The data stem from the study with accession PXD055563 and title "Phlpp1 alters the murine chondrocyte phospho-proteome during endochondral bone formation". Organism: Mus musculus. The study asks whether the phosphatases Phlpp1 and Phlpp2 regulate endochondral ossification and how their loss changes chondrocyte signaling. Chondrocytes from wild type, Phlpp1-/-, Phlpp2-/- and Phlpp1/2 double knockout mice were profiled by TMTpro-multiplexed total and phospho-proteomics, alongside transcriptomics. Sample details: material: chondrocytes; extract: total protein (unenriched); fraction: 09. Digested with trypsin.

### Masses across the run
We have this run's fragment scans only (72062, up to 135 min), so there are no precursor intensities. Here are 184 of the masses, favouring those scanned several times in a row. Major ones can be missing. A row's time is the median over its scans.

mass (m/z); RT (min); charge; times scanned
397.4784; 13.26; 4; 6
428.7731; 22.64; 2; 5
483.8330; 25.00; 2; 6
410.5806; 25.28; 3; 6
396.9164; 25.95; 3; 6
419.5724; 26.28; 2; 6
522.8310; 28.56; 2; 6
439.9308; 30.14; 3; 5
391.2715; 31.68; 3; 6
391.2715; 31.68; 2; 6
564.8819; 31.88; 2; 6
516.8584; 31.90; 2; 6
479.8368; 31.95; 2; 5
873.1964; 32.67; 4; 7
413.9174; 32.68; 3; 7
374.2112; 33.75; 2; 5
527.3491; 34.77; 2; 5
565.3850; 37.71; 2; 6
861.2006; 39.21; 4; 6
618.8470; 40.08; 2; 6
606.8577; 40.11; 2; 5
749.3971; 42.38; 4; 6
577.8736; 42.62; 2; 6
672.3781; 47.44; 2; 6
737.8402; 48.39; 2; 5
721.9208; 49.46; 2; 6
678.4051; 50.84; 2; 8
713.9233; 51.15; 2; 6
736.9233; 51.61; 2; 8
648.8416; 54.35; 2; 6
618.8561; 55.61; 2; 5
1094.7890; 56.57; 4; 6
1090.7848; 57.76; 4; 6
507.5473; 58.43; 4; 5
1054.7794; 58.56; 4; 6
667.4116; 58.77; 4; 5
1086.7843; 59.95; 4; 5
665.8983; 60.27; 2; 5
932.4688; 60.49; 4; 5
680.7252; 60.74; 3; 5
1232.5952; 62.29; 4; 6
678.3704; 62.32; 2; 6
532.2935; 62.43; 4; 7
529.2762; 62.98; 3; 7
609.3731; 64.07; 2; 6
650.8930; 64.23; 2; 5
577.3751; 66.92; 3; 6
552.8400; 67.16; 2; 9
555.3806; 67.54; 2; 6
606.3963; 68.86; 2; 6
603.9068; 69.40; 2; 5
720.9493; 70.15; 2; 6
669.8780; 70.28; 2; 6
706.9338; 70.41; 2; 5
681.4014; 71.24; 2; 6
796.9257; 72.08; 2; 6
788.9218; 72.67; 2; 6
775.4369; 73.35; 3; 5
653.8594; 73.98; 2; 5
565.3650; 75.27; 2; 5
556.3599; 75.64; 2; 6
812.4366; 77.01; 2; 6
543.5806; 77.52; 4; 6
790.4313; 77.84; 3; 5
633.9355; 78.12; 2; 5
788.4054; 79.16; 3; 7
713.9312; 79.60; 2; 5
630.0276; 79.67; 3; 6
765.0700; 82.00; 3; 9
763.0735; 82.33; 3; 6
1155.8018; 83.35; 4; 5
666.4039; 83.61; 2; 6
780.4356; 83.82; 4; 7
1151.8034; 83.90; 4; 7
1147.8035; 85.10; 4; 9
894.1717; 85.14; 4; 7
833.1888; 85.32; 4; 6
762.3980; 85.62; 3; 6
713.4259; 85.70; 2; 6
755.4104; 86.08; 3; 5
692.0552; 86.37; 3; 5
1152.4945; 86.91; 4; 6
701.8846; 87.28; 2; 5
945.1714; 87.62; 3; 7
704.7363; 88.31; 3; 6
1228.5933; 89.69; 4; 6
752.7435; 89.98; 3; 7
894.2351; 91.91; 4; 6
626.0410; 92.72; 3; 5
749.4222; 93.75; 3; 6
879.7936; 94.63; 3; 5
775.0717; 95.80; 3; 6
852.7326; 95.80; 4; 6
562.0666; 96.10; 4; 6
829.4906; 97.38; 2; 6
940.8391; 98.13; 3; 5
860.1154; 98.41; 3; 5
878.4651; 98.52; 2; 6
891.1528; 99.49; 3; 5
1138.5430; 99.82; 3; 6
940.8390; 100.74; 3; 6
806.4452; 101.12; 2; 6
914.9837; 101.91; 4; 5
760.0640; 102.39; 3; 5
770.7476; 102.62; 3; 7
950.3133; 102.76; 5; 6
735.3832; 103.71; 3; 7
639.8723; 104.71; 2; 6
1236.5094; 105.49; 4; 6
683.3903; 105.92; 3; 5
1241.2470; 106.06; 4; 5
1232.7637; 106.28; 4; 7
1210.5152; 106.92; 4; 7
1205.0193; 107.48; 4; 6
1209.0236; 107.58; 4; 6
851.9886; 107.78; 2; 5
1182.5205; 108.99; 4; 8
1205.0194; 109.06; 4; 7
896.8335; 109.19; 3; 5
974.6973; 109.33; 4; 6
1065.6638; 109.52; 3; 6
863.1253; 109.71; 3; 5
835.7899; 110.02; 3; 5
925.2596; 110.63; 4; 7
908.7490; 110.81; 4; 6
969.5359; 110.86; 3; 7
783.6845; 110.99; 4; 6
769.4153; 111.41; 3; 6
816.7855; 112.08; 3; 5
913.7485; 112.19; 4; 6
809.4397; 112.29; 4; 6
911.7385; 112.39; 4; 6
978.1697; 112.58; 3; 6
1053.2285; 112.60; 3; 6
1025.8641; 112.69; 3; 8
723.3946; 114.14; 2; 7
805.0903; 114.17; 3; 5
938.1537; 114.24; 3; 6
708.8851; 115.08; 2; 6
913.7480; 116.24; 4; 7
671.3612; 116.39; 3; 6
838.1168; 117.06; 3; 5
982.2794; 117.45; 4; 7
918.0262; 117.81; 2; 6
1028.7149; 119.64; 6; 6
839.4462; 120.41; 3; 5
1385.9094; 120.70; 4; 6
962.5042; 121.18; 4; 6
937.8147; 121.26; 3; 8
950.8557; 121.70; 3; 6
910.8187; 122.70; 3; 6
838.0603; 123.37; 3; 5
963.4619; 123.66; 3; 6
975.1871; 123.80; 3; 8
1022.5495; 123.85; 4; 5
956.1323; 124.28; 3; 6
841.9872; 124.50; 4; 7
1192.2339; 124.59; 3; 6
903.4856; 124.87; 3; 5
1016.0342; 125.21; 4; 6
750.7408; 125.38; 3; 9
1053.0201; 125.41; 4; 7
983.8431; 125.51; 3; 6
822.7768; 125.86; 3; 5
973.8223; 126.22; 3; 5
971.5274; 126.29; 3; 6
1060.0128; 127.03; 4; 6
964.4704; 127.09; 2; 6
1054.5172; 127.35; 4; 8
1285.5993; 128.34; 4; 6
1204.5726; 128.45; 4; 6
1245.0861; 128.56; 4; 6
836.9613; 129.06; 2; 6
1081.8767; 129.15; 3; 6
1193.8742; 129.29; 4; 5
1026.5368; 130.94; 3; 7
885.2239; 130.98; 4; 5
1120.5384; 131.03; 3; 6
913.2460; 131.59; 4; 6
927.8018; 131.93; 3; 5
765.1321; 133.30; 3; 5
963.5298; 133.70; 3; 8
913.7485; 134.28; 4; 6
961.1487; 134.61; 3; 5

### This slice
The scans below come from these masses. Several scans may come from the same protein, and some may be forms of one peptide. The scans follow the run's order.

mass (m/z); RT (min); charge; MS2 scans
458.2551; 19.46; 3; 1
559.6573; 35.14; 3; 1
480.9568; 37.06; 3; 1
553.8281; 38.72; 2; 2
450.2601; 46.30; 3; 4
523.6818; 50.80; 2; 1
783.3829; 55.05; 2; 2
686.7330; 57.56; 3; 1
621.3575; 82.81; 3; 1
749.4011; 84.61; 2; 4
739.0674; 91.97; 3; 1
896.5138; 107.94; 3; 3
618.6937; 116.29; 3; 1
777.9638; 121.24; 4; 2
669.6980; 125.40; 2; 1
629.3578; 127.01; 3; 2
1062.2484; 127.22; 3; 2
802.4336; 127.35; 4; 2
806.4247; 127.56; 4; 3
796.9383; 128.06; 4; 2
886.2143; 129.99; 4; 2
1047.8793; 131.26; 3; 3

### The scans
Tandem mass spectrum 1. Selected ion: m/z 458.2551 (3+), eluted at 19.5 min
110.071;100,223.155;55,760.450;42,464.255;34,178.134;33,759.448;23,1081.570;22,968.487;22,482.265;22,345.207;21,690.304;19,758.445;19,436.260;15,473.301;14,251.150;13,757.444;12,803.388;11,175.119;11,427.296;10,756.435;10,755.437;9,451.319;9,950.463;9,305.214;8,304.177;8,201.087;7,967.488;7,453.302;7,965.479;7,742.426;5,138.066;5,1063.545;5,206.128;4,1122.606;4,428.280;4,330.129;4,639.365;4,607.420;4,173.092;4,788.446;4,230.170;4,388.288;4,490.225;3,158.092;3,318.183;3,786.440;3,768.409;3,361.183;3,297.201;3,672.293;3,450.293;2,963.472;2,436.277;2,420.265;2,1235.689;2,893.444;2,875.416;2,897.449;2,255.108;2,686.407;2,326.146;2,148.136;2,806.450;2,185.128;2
First choice: HIAEEADRK[TMTpro]
Assignment confidence: 50%
Competing matches: none of these, 50%
Fragment matches: 110.071 imm(H), 223.155 a2, 251.150 b2, 451.319 y1, 305.214 tag ion, 304.177 b3-H2O, 1122.606 y7, 330.129 int(AEE), 607.420 y2, 1235.689 y8

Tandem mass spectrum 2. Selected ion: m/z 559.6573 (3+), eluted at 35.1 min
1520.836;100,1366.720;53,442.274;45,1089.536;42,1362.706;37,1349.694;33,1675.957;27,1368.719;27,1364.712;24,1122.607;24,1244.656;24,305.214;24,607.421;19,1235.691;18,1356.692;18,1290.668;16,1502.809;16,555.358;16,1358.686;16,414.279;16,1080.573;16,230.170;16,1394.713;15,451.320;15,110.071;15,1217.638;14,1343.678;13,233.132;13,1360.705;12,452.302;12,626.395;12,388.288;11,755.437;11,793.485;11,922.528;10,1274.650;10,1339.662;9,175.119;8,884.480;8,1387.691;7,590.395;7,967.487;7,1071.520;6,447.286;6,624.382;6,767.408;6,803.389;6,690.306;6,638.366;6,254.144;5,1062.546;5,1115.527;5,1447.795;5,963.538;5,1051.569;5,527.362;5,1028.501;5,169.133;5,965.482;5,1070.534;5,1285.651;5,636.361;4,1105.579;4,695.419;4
First choice: [TMTpro]-HIAEEADRK[TMTpro]
Assignment confidence: 99%
Competing matches: none
Fragment matches: 442.274 b1, 1122.607 y7, 305.214 tag ion, 607.421 y2, 1235.691 y8, 555.358 b2, 414.279 a1, 451.320 y1, 110.071 imm(H), 626.395 b3, 755.437 b4, 793.485 y4, 922.528 y5, 884.480 b5, 590.395 y2-NH3, 1051.569 y6, 527.362 a2, 1070.534 b7, 1105.579 y7-NH3

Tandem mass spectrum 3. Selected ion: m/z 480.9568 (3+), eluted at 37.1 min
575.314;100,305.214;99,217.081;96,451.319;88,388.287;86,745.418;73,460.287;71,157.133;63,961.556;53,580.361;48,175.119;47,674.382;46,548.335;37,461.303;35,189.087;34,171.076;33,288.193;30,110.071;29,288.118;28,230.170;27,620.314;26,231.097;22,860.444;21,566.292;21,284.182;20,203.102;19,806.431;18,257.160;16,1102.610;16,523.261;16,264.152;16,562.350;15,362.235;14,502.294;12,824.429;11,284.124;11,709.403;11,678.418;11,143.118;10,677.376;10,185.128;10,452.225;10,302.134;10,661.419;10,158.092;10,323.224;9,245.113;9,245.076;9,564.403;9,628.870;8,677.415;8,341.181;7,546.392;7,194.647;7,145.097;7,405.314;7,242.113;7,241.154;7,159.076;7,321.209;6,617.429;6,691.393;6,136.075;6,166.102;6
First choice: ALK[TMTpro]DEEK[TMTpro]
Assignment confidence: 99%
Competing matches: none
Fragment matches: 305.214 tag ion, 451.319 y1, 157.133 a2, 580.361 y2, 562.350 y2-H2O, 824.429 y4, 709.403 y3, 185.128 b2, 628.870 y5^2+, 617.429 b3, 691.393 y3-H2O

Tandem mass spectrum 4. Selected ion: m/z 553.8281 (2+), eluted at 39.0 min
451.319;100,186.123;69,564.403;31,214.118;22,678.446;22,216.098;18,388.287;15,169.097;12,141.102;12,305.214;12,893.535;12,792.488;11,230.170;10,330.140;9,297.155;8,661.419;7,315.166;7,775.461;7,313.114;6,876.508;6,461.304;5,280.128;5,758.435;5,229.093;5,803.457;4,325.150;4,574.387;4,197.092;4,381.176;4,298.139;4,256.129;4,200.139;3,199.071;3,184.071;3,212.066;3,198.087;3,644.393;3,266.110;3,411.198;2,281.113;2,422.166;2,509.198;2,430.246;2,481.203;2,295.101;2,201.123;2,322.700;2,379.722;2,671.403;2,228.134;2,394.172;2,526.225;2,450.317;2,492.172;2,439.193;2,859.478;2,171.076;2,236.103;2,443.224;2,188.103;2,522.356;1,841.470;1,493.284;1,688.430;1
First choice: NVTNNLK[TMTpro]
Assignment confidence: 99%
Competing matches: none
Fragment matches: 451.319 y1, 186.123 a2, 564.403 y2, 214.118 b2, 678.446 y3, 216.098 int(TN), 305.214 tag ion, 893.535 y5, 792.488 y4, 330.140 int(TNN), 297.155 b3-H2O, 661.419 y3-NH3, 315.166 b3, 775.461 y4-NH3, 876.508 y5-NH3, 229.093 int(NN), 197.092 b2-NH3, 298.139 b3-NH3, 200.139 int(NL-CO), 198.087 int(TN-H2O), 411.198 b4-H2O, 201.123 int(VT), 228.134 int(NL), 526.225 b5-NH3, 443.224 int(TNNL), 188.103 int(TN-CO)

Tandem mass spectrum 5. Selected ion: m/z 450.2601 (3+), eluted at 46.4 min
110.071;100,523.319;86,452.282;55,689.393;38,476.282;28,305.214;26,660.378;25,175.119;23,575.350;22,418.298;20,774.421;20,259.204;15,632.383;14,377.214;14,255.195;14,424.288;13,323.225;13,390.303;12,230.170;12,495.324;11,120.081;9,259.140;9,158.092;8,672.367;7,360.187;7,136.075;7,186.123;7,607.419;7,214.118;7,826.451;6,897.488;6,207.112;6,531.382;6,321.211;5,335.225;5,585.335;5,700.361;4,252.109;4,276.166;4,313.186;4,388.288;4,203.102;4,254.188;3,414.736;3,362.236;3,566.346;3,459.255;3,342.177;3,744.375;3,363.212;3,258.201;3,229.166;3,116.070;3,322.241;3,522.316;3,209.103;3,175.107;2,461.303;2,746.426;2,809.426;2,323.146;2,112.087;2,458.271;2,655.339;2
First choice: [TMTpro]-FAHNVVTTR
Assignment confidence: 99%
Competing matches: none
Fragment matches: 110.071 imm(H), 523.319 b2, 452.282 b1, 689.393 y6, 476.282 y4, 305.214 tag ion, 660.378 b3, 175.119 y1, 575.350 y5, 774.421 b4, 632.383 a3, 377.214 y3, 424.288 a1, 495.324 a2, 120.081 imm(F), 259.140 y2-NH3, 158.092 y1-NH3, 672.367 y6-NH3, 360.187 y3-NH3, 186.123 int(NV-CO), 214.118 int(NV), 826.451 y7, 897.488 y8, 252.109 int(HN), 276.166 y2, 313.186 int(NVV), 203.102 int(TT), 459.255 y4-NH3, 209.103 int(AH), 175.107 int(TT-CO), 746.426 a4, 809.426 y7-NH3, 323.146 int(AHN), 112.087 imm(R-NH3), 458.271 y4-H2O

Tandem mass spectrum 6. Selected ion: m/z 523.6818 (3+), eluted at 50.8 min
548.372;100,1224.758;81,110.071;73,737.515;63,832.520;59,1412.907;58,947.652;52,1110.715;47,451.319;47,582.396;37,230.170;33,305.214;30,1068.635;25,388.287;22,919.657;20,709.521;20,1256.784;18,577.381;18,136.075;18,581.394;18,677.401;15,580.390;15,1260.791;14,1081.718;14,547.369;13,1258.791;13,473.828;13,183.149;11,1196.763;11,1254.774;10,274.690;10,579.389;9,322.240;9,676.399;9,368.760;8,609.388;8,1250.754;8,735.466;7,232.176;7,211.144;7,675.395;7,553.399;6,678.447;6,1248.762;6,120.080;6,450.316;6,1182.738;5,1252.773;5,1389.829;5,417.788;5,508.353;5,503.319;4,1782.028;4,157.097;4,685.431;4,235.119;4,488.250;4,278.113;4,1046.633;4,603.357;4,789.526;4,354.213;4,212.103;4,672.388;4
First choice: [TMTpro]-K[TMTpro]PGGGLK[TMTpro]
Assignment confidence: 98%
Competing matches: none
Fragment matches: 737.515 b1, 832.520 y6, 451.319 y1, 305.214 tag ion, 709.521 a1, 735.466 y5, 678.447 y4, 417.788 b2^2+, 503.319 b5^2+

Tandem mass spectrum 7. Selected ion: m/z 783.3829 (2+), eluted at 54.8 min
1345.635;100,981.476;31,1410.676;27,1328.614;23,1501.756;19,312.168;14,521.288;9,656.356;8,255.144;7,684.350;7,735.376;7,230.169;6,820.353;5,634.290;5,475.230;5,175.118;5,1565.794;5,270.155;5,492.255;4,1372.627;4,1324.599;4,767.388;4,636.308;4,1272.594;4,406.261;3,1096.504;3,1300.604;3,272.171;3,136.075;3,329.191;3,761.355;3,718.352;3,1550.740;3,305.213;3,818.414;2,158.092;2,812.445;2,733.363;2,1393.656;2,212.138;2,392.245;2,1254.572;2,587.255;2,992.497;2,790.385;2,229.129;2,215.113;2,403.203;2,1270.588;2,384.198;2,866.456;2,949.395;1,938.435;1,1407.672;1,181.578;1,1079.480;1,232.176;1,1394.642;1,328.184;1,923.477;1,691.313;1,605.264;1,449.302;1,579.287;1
First choice: [TMTpro]-TDYM[Oxidation]VGSYGPR
Assignment confidence: 99%
Competing matches: none
Fragment matches: 981.476 y9-CH4SO, 312.168 y3-NH3, 521.288 b2, 656.356 a3, 255.144 y2-NH3, 684.350 b3, 735.376 y7, 475.230 y4-NH3, 175.118 y1, 492.255 y4, 767.388 b4-CH4SO, 636.308 y6, 406.261 b1, 1096.504 y10-CH4SO, 272.171 y2, 136.075 imm(Y), 329.191 y3, 718.352 y7-NH3, 305.213 tag ion, 818.414 y8-CH4SO, 158.092 y1-NH3, 866.456 b5-CH4SO, 923.477 b6-CH4SO, 579.287 y5

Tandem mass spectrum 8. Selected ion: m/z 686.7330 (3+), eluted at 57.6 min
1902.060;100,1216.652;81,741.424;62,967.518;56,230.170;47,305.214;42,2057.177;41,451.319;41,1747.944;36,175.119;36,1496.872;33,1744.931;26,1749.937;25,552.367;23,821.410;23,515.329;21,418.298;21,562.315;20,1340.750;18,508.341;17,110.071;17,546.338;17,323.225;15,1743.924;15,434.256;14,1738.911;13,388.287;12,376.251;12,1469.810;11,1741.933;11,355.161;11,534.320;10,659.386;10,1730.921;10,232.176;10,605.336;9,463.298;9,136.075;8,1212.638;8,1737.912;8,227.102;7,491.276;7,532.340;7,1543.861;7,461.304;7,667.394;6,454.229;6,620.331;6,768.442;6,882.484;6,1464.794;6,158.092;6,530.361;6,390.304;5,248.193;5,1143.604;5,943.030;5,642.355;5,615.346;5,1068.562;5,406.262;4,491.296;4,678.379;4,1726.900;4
First choice: [TMTpro]-EGAPK[TMTpro]PEPEQVIR
Assignment confidence: 99%
Competing matches: none
Fragment matches: 741.424 y6, 967.518 y8, 305.214 tag ion, 175.119 y1, 1496.872 y10, 515.329 y4, 562.315 b3, 546.338 b5^2+, 434.256 b1, 355.161 int(PEQ), 534.320 a3, 659.386 b7^2+, 491.276 b2, 1543.861 b9, 454.229 int(PEQV), 158.092 y1-NH3, 406.262 a1

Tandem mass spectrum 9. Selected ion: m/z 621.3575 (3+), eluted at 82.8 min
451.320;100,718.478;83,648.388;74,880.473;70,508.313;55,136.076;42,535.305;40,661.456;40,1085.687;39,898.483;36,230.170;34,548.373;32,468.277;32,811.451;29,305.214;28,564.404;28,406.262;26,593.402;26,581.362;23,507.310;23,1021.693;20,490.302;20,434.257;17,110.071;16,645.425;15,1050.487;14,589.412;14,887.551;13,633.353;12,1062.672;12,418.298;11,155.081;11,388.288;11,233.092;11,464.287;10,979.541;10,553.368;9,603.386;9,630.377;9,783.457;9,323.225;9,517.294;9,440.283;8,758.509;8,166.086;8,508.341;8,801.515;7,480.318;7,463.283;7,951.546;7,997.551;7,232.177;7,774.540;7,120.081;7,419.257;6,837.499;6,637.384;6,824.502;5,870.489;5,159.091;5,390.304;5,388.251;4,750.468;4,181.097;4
First choice: [TMTpro]-ETLYSVM[Oxidation]PGLK[TMTpro]
Assignment confidence: 98%
Competing matches: none
Fragment matches: 451.320 y1, 718.478 y4, 648.388 b3, 880.473 b5-H2O, 136.076 imm(Y), 535.305 b2, 898.483 b5, 811.451 b4, 305.214 tag ion, 564.404 y2, 406.262 a1, 507.310 a2, 434.257 b1, 155.081 int(PG), 979.541 b6-H2O, 630.377 b3-H2O, 783.457 a4, 517.294 b2-H2O, 801.515 y5-CH4SO, 997.551 b6, 870.489 a5

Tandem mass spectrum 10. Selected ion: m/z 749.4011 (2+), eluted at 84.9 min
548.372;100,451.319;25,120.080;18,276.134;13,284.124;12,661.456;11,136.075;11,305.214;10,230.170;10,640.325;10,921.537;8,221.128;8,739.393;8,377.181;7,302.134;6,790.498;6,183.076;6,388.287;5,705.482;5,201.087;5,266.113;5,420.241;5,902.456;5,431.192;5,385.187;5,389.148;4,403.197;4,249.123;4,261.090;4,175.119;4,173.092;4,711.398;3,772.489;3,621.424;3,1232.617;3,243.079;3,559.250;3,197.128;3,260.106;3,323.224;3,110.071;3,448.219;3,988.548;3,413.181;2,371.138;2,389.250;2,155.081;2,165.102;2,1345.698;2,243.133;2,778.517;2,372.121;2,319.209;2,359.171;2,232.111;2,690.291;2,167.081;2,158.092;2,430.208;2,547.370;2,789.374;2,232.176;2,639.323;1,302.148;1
First choice: EATFQMELPK[TMTpro]
Assignment confidence: 99%
Competing matches: none
Fragment matches: 548.372 y2, 451.319 y1, 120.080 imm(F), 276.134 int(FQ), 284.124 b3-H2O, 661.456 y3, 305.214 tag ion, 921.537 y5, 221.128 int(TF-CO), 377.181 int(TFQ), 302.134 b3, 790.498 y4, 183.076 b2-H2O, 201.087 b2, 431.192 b4-H2O, 389.148 int(QME), 249.123 int(TF), 261.090 int(ME), 173.092 a2, 772.489 y4-H2O, 243.079 int(ME-H2O), 559.250 b5-H2O, 260.106 int(QM), 448.219 int(ATFQ), 371.138 int(QME-H2O), 243.133 int(EL), 359.171 int(TFQ-H2O), 232.111 int(QM-CO), 690.291 b6-H2O

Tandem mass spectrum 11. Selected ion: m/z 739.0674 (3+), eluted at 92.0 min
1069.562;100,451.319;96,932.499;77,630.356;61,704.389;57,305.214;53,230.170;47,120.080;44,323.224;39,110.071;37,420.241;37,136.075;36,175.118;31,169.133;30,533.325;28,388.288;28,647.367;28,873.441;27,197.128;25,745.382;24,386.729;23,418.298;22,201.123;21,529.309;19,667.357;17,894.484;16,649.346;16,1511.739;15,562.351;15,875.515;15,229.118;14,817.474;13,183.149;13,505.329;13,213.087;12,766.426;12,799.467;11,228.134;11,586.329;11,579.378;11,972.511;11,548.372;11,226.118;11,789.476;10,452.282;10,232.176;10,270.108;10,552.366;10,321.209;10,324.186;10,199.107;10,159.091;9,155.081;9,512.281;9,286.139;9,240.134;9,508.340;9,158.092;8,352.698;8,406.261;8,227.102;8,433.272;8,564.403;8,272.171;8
First choice: [TMTpro]-DLNGIDLTPVQDTPVASR
Assignment confidence: 99%
Competing matches: none
Fragment matches: 1069.562 y10, 932.499 b6, 630.356 y6, 704.389 b4, 305.214 tag ion, 420.241 b1, 175.118 y1, 533.325 b2, 647.367 b3, 873.441 y8, 745.382 y7, 529.309 y5, 817.474 b5, 505.329 a2, 799.467 b5-H2O, 972.511 y9, 789.476 a5, 512.281 y5-NH3, 286.139 int(GID), 158.092 y1-NH3

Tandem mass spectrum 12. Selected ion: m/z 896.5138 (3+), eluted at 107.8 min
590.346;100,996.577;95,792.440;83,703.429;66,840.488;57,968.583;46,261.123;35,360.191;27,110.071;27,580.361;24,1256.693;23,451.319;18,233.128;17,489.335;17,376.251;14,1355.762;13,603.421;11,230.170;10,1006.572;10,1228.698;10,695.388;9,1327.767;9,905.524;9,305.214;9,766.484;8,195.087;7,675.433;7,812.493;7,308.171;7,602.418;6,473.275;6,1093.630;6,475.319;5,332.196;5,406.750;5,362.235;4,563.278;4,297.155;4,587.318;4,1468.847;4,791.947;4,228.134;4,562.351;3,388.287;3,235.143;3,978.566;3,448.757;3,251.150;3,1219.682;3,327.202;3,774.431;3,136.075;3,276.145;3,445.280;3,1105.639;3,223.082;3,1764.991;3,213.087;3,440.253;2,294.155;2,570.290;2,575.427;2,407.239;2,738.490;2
First choice: [TMTpro]-GIDIHGVPYVINVTLPDEK[TMTpro]
Assignment confidence: 99%
Competing matches: none
Fragment matches: 590.346 b3, 996.577 b7, 792.440 y4, 703.429 b4, 840.488 b5, 968.583 a7, 261.123 int(PY), 360.191 int(VPY), 110.071 imm(H), 580.361 y2, 1256.693 b9, 451.319 y1, 233.128 int(PY-CO), 1355.762 b10, 1006.572 y6, 1228.698 a9, 695.388 y3, 1327.767 a10, 905.524 y5, 305.214 tag ion, 195.087 int(HG), 675.433 a4, 812.493 a5, 308.171 int(IHG), 473.275 int(PYVI), 1093.630 b8, 475.319 b2, 362.235 b1, 587.318 int(PYVIN), 1468.847 b11, 791.947 b12^2+, 228.134 int(IN), 562.351 a3, 978.566 b7-H2O, 251.150 int(IH), 1219.682 y8, 327.202 int(VIN), 774.431 y4-H2O, 136.075 imm(Y), 1105.639 y7, 1764.991 b14-H2O, 213.087 int(PD), 440.253 b6-H2O^2+, 294.155 int(HGV), 407.239 int(IHGV)

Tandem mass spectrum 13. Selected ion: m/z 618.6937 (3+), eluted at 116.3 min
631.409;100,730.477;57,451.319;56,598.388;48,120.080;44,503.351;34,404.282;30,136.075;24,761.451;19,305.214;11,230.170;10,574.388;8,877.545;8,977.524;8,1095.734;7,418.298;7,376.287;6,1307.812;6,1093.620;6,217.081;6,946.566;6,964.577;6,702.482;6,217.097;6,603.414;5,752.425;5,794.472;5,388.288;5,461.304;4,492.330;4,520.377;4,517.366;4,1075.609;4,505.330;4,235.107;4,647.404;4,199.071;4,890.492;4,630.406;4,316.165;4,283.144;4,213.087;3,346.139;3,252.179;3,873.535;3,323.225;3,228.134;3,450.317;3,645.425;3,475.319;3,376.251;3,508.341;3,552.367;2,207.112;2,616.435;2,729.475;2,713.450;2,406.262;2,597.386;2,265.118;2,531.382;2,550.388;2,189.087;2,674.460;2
First choice: [TMTpro]-VVQVFSEYFK[TMTpro]
Assignment confidence: 99%
Competing matches: none
Fragment matches: 631.409 b3, 730.477 b4, 451.319 y1, 598.388 y2, 120.080 imm(F), 503.351 b2, 404.282 b1, 136.075 imm(Y), 761.451 y3, 305.214 tag ion, 877.545 b5, 977.524 y5, 376.287 a1, 1093.620 b7, 217.081 int(SE), 946.566 b6-H2O, 964.577 b6, 702.482 a4, 217.097 int(FS-H2O), 603.414 a3, 1075.609 b7-H2O, 235.107 int(FS), 199.071 int(SE-H2O), 890.492 y4, 228.134 int(VQ), 207.112 int(FS-CO), 713.450 b4-NH3, 189.087 int(SE-CO)

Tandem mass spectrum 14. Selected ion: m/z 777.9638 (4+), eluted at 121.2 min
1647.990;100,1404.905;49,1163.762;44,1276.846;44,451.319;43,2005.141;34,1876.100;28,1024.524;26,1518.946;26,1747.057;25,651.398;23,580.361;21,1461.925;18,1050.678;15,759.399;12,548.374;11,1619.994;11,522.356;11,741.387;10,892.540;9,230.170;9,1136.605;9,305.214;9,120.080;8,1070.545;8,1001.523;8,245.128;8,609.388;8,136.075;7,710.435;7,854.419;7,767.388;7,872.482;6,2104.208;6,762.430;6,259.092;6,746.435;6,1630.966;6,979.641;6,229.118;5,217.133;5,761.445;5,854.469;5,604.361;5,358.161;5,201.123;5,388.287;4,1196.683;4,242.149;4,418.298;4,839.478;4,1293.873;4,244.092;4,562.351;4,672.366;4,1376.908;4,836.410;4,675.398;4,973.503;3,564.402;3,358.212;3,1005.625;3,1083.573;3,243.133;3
First choice: [TMTpro]-K[TMTpro]LEALLQGGEVEEVILQAEK[TMTpro]
Assignment confidence: 98%
Competing matches: none
Fragment matches: 1647.990 b10, 1404.905 b7, 1163.762 b5, 1276.846 b6, 451.319 y1, 2005.141 b13, 1876.100 b12, 1518.946 b9, 1747.057 b11, 651.398 y3, 580.361 y2, 1461.925 b8, 1050.678 b4, 1619.994 a10, 892.540 y5, 305.214 tag ion, 2104.208 b14, 762.430 y4-NH3, 259.092 int(EE), 1630.966 b10-NH3, 979.641 b3, 229.118 int(EV), 761.445 y4-H2O, 358.161 int(EVE), 201.123 int(EV-CO), 242.149 int(LQ), 244.092 int(GGE), 562.351 y2-H2O, 1376.908 a7, 1005.625 y6, 243.133 int(LE)
Likely co-fragmented peptide: [TMTpro]-EFADSLGIPFLETSAK[TMTpro], charge 3, m/z 778.43; its peaks: 522.356 y2, 609.388 y3, 710.435 y4, 767.388 b4, 839.478 y5, 854.419 b5, 1024.524 b7, 1196.683 y8

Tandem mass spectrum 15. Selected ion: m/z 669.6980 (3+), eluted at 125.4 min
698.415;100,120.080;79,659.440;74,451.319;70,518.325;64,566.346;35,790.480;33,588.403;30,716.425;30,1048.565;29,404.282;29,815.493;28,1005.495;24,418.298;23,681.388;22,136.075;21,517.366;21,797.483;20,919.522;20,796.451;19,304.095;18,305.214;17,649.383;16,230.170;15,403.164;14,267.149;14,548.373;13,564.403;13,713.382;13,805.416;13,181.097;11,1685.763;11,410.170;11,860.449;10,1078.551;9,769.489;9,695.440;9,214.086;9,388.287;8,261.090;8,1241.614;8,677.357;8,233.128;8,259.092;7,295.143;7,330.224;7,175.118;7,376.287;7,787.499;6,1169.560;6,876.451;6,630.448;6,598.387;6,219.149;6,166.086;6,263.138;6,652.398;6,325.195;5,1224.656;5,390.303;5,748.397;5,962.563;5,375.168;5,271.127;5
First choice: [TMTpro]-LVAAMEEVFM[Oxidation]DK[TMTpro]
Assignment confidence: 99%
Competing matches: none
Fragment matches: 120.080 imm(F), 659.440 b4, 451.319 y1, 566.346 y2, 790.480 b5, 588.403 b3, 1048.565 b7, 418.298 b1, 517.366 b2, 919.522 b6, 796.451 y4-CH4SO, 305.214 tag ion, 649.383 y3-CH4SO, 403.164 int(AAME), 713.382 y3, 860.449 y4, 390.303 a1

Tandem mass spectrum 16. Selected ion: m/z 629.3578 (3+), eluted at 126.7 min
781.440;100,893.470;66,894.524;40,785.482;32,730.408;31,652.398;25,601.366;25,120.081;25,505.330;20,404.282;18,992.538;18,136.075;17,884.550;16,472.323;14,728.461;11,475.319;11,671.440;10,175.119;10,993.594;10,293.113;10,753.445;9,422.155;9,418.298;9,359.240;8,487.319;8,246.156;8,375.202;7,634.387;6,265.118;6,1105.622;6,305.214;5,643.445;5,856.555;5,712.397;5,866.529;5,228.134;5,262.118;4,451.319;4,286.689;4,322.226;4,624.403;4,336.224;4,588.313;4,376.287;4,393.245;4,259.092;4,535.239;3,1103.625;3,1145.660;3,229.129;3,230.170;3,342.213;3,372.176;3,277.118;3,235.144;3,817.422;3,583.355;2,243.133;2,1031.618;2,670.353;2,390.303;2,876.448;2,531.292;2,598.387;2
First choice: [TMTpro]-VTFELVYEELLAR
Assignment confidence: 99%
Competing matches: none
Fragment matches: 781.440 b4, 893.470 y7, 894.524 b5, 730.408 y6, 652.398 b3, 601.366 y5, 120.081 imm(F), 505.330 b2, 404.282 b1, 992.538 y8, 136.075 imm(Y), 472.323 y4, 175.119 y1, 993.594 b6, 293.113 int(YE), 753.445 a4, 422.155 int(YEE), 359.240 y3, 487.319 b2-H2O, 246.156 y2, 634.387 b3-H2O, 265.118 int(YE-CO), 1105.622 y9, 305.214 tag ion, 712.397 y6-H2O, 866.529 a5, 624.403 a3, 376.287 a1, 259.092 int(EE), 535.239 int(YEEL), 229.129 y2-NH3, 342.213 y3-NH3, 372.176 int(EEL), 277.118 int(FE), 583.355 y5-H2O, 243.133 int(EL), 876.448 y7-NH3

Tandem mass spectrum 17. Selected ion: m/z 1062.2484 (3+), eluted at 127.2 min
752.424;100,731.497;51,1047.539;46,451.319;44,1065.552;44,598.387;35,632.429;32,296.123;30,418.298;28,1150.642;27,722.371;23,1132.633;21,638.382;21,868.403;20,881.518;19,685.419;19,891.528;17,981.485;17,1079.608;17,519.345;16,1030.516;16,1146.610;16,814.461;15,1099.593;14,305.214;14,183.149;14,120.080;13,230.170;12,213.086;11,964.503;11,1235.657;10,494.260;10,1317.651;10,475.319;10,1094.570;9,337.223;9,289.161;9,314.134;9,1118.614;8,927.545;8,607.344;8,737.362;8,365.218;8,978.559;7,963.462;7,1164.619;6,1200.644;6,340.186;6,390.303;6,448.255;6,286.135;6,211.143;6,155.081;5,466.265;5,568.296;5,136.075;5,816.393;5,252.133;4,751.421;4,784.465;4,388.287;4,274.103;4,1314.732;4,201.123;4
First choice: [TMTpro]-LTLVC[Carbamidomethyl]STAPGPLELDLTGDLESFK[TMTpro]
Assignment confidence: 99%
Competing matches: none
Fragment matches: 731.497 b4, 451.319 y1, 598.387 y2, 632.429 b3, 418.298 b1, 1150.642 b8, 1132.633 b8-H2O, 685.419 y3, 891.528 b5, 1079.608 b7, 519.345 b2, 814.461 y4, 1099.593 y7, 305.214 tag ion, 120.080 imm(F), 494.260 int(PGPLE), 927.545 y5, 607.344 int(PGPLEL), 365.218 int(PGPL), 978.559 b6, 1200.644 y8, 340.186 int(PLE), 390.303 a1, 568.296 int(PLELD), 252.133 int(PGP), 274.103 int(TGD)

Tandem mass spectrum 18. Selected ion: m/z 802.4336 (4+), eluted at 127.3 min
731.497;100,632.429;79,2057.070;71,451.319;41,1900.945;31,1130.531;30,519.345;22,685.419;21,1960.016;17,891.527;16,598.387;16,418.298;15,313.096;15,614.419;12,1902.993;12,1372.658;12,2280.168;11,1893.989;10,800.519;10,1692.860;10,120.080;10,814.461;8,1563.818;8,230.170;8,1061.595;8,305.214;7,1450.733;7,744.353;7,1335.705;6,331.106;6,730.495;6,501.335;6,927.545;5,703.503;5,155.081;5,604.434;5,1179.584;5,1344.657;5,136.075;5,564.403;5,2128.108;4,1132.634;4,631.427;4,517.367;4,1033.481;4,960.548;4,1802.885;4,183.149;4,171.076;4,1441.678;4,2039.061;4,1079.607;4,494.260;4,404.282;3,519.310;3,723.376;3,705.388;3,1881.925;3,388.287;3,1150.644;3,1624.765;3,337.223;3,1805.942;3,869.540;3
Compared with scan 17, the neutral mass is about 21.98 Da heavier. The peaks in common include that scan's b5, b7, b8, y1, y2, y3, y4 and y5.
First choice: [TMTpro]-LTLVC[Carbamidomethyl]STAPGPLELDLTGDLESFK[TMTpro] with a sodium ion in place of a proton (+21.982 Da) (unlocalised)
Assignment confidence: 90%
Competing matches: none
Fragment matches: 731.497 b4, 632.429 b3, 2057.070 y16, 451.319 y1, 519.345 b2, 685.419 y3, 1960.016 y15, 891.527 b5, 598.387 y2, 418.298 b1, 614.419 b3-H2O, 1902.993 y14, 2280.168 b19, 1692.860 y12, 120.080 imm(F), 814.461 y4, 1563.818 y11, 1061.595 b7-H2O, 305.214 tag ion, 1450.733 y10, 1335.705 y9, 501.335 b2-H2O, 927.545 y5, 703.503 a4, 155.081 int(PG), 604.434 a3, 2128.108 y17, 1132.634 b8-H2O, 960.548 b6-H2O, 2039.061 y16-H2O, 1079.607 b7, 494.260 int(PGPLE), 1150.644 b8, 1805.942 y13

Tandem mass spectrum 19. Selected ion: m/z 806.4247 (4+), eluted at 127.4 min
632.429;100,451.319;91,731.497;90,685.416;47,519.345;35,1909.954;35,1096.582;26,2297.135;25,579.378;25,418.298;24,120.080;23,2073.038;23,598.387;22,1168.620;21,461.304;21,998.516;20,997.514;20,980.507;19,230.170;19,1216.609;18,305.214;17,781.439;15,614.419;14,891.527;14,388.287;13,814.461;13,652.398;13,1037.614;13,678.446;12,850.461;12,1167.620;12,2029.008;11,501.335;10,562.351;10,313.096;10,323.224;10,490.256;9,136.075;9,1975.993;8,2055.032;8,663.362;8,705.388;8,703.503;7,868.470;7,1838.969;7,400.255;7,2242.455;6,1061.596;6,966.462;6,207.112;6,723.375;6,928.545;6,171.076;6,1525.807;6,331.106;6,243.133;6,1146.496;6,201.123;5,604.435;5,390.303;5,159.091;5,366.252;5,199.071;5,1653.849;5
Against scan 17, this peptide measures about 37.95 Da heavier. The peaks in common include scan 17's b2, b3, b4, b5, y1, y2, y3 and y4.
First choice: [TMTpro]-LTLVC[Carbamidomethyl]STAPGPLELDLTGDLESFK[TMTpro] with a calcium ion in place of two protons (+37.947 Da); the site is not settled
Assignment confidence: 90%
Competing matches: none
Fragment matches: 632.429 b3, 451.319 y1, 731.497 b4, 685.416 y3, 519.345 b2, 1909.954 b15, 418.298 b1, 120.080 imm(F), 2073.038 y16, 598.387 y2, 305.214 tag ion, 614.419 b3-H2O, 891.527 b5, 814.461 y4, 501.335 b2-H2O, 1975.993 y15, 2055.032 y16-H2O, 703.503 a4, 1061.596 b7-H2O, 243.133 int(LE), 604.435 a3, 390.303 a1

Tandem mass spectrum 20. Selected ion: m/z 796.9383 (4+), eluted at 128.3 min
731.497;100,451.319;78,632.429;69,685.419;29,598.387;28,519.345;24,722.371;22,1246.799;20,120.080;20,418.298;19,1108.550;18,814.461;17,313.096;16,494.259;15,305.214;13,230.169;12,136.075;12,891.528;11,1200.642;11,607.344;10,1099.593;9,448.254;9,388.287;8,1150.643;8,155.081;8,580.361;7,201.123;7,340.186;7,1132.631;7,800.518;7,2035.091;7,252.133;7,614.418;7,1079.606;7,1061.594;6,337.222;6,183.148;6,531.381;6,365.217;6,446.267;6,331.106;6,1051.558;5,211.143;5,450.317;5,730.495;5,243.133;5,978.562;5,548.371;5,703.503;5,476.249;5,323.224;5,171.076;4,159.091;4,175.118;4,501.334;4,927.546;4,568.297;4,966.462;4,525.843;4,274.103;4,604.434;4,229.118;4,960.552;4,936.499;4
Same neutral mass as scan 17, in a different charge state. The peaks in common include that scan's b8, y1, y2, y3, y4, y5, y7 and y8.
First choice: [TMTpro]-LTLVC[Carbamidomethyl]STAPGPLELDLTGDLESFK[TMTpro]
Assignment confidence: 99%
Competing matches: none
Fragment matches: 731.497 b4, 451.319 y1, 632.429 b3, 685.419 y3, 598.387 y2, 519.345 b2, 120.080 imm(F), 418.298 b1, 814.461 y4, 494.259 int(PGPLE), 305.214 tag ion, 891.528 b5, 1200.642 y8, 607.344 int(PGPLEL), 1099.593 y7, 1150.643 b8, 155.081 int(PG), 201.123 int(LD-CO), 340.186 int(PLE), 1132.631 b8-H2O, 2035.091 y16, 252.133 int(PGP), 614.418 b3-H2O, 1079.606 b7, 1061.594 b7-H2O, 183.148 int(PL-CO), 365.217 int(PGPL), 211.143 int(PL), 243.133 int(LE), 978.562 b6, 703.503 a4, 501.334 b2-H2O, 927.546 y5, 568.297 int(PLELD), 274.103 int(TGD), 604.434 a3, 229.118 int(LD), 960.552 b6-H2O

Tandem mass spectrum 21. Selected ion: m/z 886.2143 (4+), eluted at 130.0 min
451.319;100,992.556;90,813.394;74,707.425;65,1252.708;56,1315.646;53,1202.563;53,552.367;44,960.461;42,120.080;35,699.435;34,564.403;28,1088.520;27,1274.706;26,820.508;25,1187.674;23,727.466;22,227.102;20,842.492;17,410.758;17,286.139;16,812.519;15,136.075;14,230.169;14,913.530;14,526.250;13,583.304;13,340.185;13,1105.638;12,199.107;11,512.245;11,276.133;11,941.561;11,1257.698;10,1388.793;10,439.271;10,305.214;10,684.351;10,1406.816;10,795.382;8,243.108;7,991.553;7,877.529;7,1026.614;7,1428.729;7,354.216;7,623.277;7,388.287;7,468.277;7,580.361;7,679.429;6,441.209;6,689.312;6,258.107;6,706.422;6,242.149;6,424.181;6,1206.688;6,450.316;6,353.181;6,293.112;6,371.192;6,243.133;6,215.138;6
First choice: [TMTpro]-YDTEFQNLLEQLQPTAGNAYELFTK[TMTpro]
Assignment confidence: 99%
Competing matches: none
Fragment matches: 451.319 y1, 813.394 b4, 1315.646 b8, 1202.563 b7, 552.367 y2, 960.461 b5, 120.080 imm(F), 699.435 y3, 1088.520 b6, 812.519 y4, 136.075 imm(Y), 583.304 b2, 199.107 int(PT), 512.245 int(PTAGNA), 276.133 int(FQ), 941.561 y5, 305.214 tag ion, 684.351 b3, 795.382 b4-H2O, 243.108 int(QN), 1428.729 b9, 468.277 b1, 441.209 int(PTAGN), 258.107 int(EQ), 242.149 int(QL), 353.181 int(LEQ-H2O), 293.112 int(YE), 371.192 int(LEQ), 243.133 int(LE), 215.138 int(LE-CO)
Likely co-fragmented peptide: [TMTpro]-TSTILGDITSIPELADYIK[TMTpro], charge 3, m/z 886.84; its peaks: 564.403 y2, 707.425 b4, 727.466 y3, 820.508 b5, 842.492 y4, 877.529 b6, 913.530 y5, 992.556 b7, 1026.614 y6, 1105.638 b8, 1206.688 b9, 1252.708 y8

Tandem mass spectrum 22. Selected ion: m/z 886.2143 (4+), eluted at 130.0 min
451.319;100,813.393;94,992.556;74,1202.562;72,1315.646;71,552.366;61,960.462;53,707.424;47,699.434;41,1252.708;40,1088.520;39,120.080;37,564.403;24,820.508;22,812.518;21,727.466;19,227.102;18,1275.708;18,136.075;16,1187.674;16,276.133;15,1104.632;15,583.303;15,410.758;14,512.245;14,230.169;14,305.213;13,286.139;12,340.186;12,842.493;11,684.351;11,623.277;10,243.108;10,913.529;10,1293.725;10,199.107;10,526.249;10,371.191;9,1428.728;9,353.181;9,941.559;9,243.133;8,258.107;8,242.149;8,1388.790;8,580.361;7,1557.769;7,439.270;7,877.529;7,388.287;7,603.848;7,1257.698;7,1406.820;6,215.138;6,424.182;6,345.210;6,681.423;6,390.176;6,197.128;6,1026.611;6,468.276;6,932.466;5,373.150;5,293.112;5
Same precursor as scan 21 and at about the same time. Recurring here: scan 21's b7, b8, b9, y1, y2, y3, y4 and y5.
First choice: [TMTpro]-YDTEFQNLLEQLQPTAGNAYELFTK[TMTpro]
Assignment confidence: 99%
Competing matches: none
Fragment matches: 451.319 y1, 813.393 b4, 1202.562 b7, 1315.646 b8, 552.366 y2, 960.462 b5, 699.434 y3, 1088.520 b6, 120.080 imm(F), 812.518 y4, 136.075 imm(Y), 276.133 int(FQ), 1104.632 y6, 583.303 b2, 512.245 int(PTAGNA), 305.213 tag ion, 684.351 b3, 243.108 int(QN), 199.107 int(PT), 371.191 int(LEQ), 1428.728 b9, 353.181 int(LEQ-H2O), 941.559 y5, 243.133 int(LE), 258.107 int(EQ), 242.149 int(QL), 1557.769 b10, 215.138 int(LE-CO), 681.423 y3-H2O, 390.176 int(FQN), 468.276 b1, 932.466 a5, 293.112 int(YE)
Likely co-fragmented peptide: [TMTpro]-TSTILGDITSIPELADYIK[TMTpro], charge 3, m/z 886.84; its peaks: 564.403 y2, 707.424 b4, 727.466 y3, 820.508 b5, 842.493 y4, 877.529 b6, 913.529 y5, 992.556 b7, 1026.611 y6, 1252.708 y8, 1293.725 b10

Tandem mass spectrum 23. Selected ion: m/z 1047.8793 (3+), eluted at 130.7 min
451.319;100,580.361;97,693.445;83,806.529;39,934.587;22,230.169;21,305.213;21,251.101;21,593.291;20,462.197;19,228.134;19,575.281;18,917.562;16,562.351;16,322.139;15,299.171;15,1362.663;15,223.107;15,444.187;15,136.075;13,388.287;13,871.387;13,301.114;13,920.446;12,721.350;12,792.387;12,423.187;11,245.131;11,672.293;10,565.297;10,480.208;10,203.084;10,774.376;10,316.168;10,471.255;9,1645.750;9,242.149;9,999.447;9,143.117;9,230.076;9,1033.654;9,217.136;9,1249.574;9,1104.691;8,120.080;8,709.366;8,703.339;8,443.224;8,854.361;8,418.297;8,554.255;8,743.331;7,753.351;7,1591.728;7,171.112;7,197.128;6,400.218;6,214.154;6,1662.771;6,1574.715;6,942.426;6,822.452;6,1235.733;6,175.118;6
First choice: SYATGIQAQGGTNINDAMLMAVQLLEK[TMTpro]
Assignment confidence: 99%
Competing matches: none
Fragment matches: 451.319 y1, 580.361 y2, 693.445 y3, 806.529 y4, 934.587 y5, 305.213 tag ion, 251.101 b2, 593.291 b6, 462.197 b5-H2O, 228.134 int(NI), 575.281 b6-H2O, 917.562 y5-NH3, 562.351 y2-H2O, 322.139 b3, 299.171 int(GIQ), 1362.663 b14, 223.107 a2, 136.075 imm(Y), 301.114 int(NDA), 920.446 b9, 721.350 b7, 792.387 b8, 423.187 b4, 245.131 int(ML), 565.297 a6, 480.208 b5, 203.084 int(AM), 774.376 b8-H2O, 316.168 int(AML), 1645.750 b17-NH3, 242.149 int(IQ), 143.117 int(GI-CO), 230.076 int(ND), 1033.654 y6, 217.136 int(ML-CO), 1249.574 b13, 1104.691 y7, 703.339 b7-H2O, 443.224 int(TNIN), 1591.728 b16, 171.112 int(GI), 400.218 int(TGIQ), 214.154 int(IQ-CO), 1662.771 b17, 1574.715 b16-NH3, 1235.733 y8

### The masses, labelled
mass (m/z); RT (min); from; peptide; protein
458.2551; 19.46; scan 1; HIAEEADRK[TMTpro] (uncertain); Tpm3, if the peptide is right
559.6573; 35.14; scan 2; [TMTpro]-HIAEEADRK[TMTpro]; Tpm3
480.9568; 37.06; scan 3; ALK[TMTpro]DEEK[TMTpro]; Tpm3
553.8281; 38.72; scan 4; NVTNNLK[TMTpro]; Tpm3 (or a close relative)
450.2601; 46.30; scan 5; [TMTpro]-FAHNVVTTR; Itih3
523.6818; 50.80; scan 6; [TMTpro]-K[TMTpro]PGGGLK[TMTpro]; ITIH4 of Bos taurus, a contaminant
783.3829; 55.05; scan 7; [TMTpro]-TDYM[Oxidation]VGSYGPR; Arhgdia
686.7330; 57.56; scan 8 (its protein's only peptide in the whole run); [TMTpro]-EGAPK[TMTpro]PEPEQVIR; Dtx2 (rests on one peptide)
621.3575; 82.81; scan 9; [TMTpro]-ETLYSVM[Oxidation]PGLK[TMTpro]; ITIH4 of Bos taurus, a contaminant
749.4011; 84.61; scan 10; EATFQMELPK[TMTpro]; ITIH4 of Bos taurus, a contaminant
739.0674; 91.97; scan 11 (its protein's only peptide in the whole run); [TMTpro]-DLNGIDLTPVQDTPVASR; Aida (rests on one peptide)
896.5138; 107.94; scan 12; [TMTpro]-GIDIHGVPYVINVTLPDEK[TMTpro]; Ddx1
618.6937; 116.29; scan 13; [TMTpro]-VVQVFSEYFK[TMTpro]; Ap1m1
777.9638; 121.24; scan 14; [TMTpro]-K[TMTpro]LEALLQGGEVEEVILQAEK[TMTpro]; Ndufa5
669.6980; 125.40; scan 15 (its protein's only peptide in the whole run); [TMTpro]-LVAAMEEVFM[Oxidation]DK[TMTpro]; Vcpip1 (rests on one peptide)
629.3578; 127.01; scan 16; [TMTpro]-VTFELVYEELLAR; ITIH4 of Bos taurus, a contaminant
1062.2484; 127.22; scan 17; [TMTpro]-LTLVC[Carbamidomethyl]STAPGPLELDLTGDLESFK[TMTpro]; Arhgdia
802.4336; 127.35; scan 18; [TMTpro]-LTLVC[Carbamidomethyl]STAPGPLELDLTGDLESFK[TMTpro] with a sodium ion in place of a proton (+21.982 Da) (unlocalised); Arhgdia
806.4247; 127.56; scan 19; [TMTpro]-LTLVC[Carbamidomethyl]STAPGPLELDLTGDLESFK[TMTpro] with a calcium ion in place of two protons (+37.947 Da) (unlocalised); Arhgdia
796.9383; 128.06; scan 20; [TMTpro]-LTLVC[Carbamidomethyl]STAPGPLELDLTGDLESFK[TMTpro]; Arhgdia
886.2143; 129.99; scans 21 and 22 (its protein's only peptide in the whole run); [TMTpro]-YDTEFQNLLEQLQPTAGNAYELFTK[TMTpro]; Bak1 (rests on one peptide)
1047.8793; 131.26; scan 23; SYATGIQAQGGTNINDAMLMAVQLLEK[TMTpro]; ITIH4 of Bos taurus, a contaminant

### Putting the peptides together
- Scans 2, 3 and 4: 3 peptides of Tropomyosin alpha-3 chain (Tpm3, P21107). These scans cover residues 135-141, 154-162 and 200-206 of its 285 residues. 1 of the peptides could also come from a close relative. Scan 1 may belong here too.
- Scans 6, 9, 10, 16 and 23: 5 peptides of Inter-alpha-trypsin inhibitor heavy chain H4 (ITIH4, Q3T052, Bos taurus), a common contaminant. These scans cover residues 67-76, 141-153, 340-366, 637-643 and 802-812 of its 916 residues.
- Scans 7, 17, 18, 19 and 20: 2 peptides of Rho GDP-dissociation inhibitor 1 (Arhgdia, Q99PT1). These scans cover residues 75-98 and 142-152 of its 204 residues.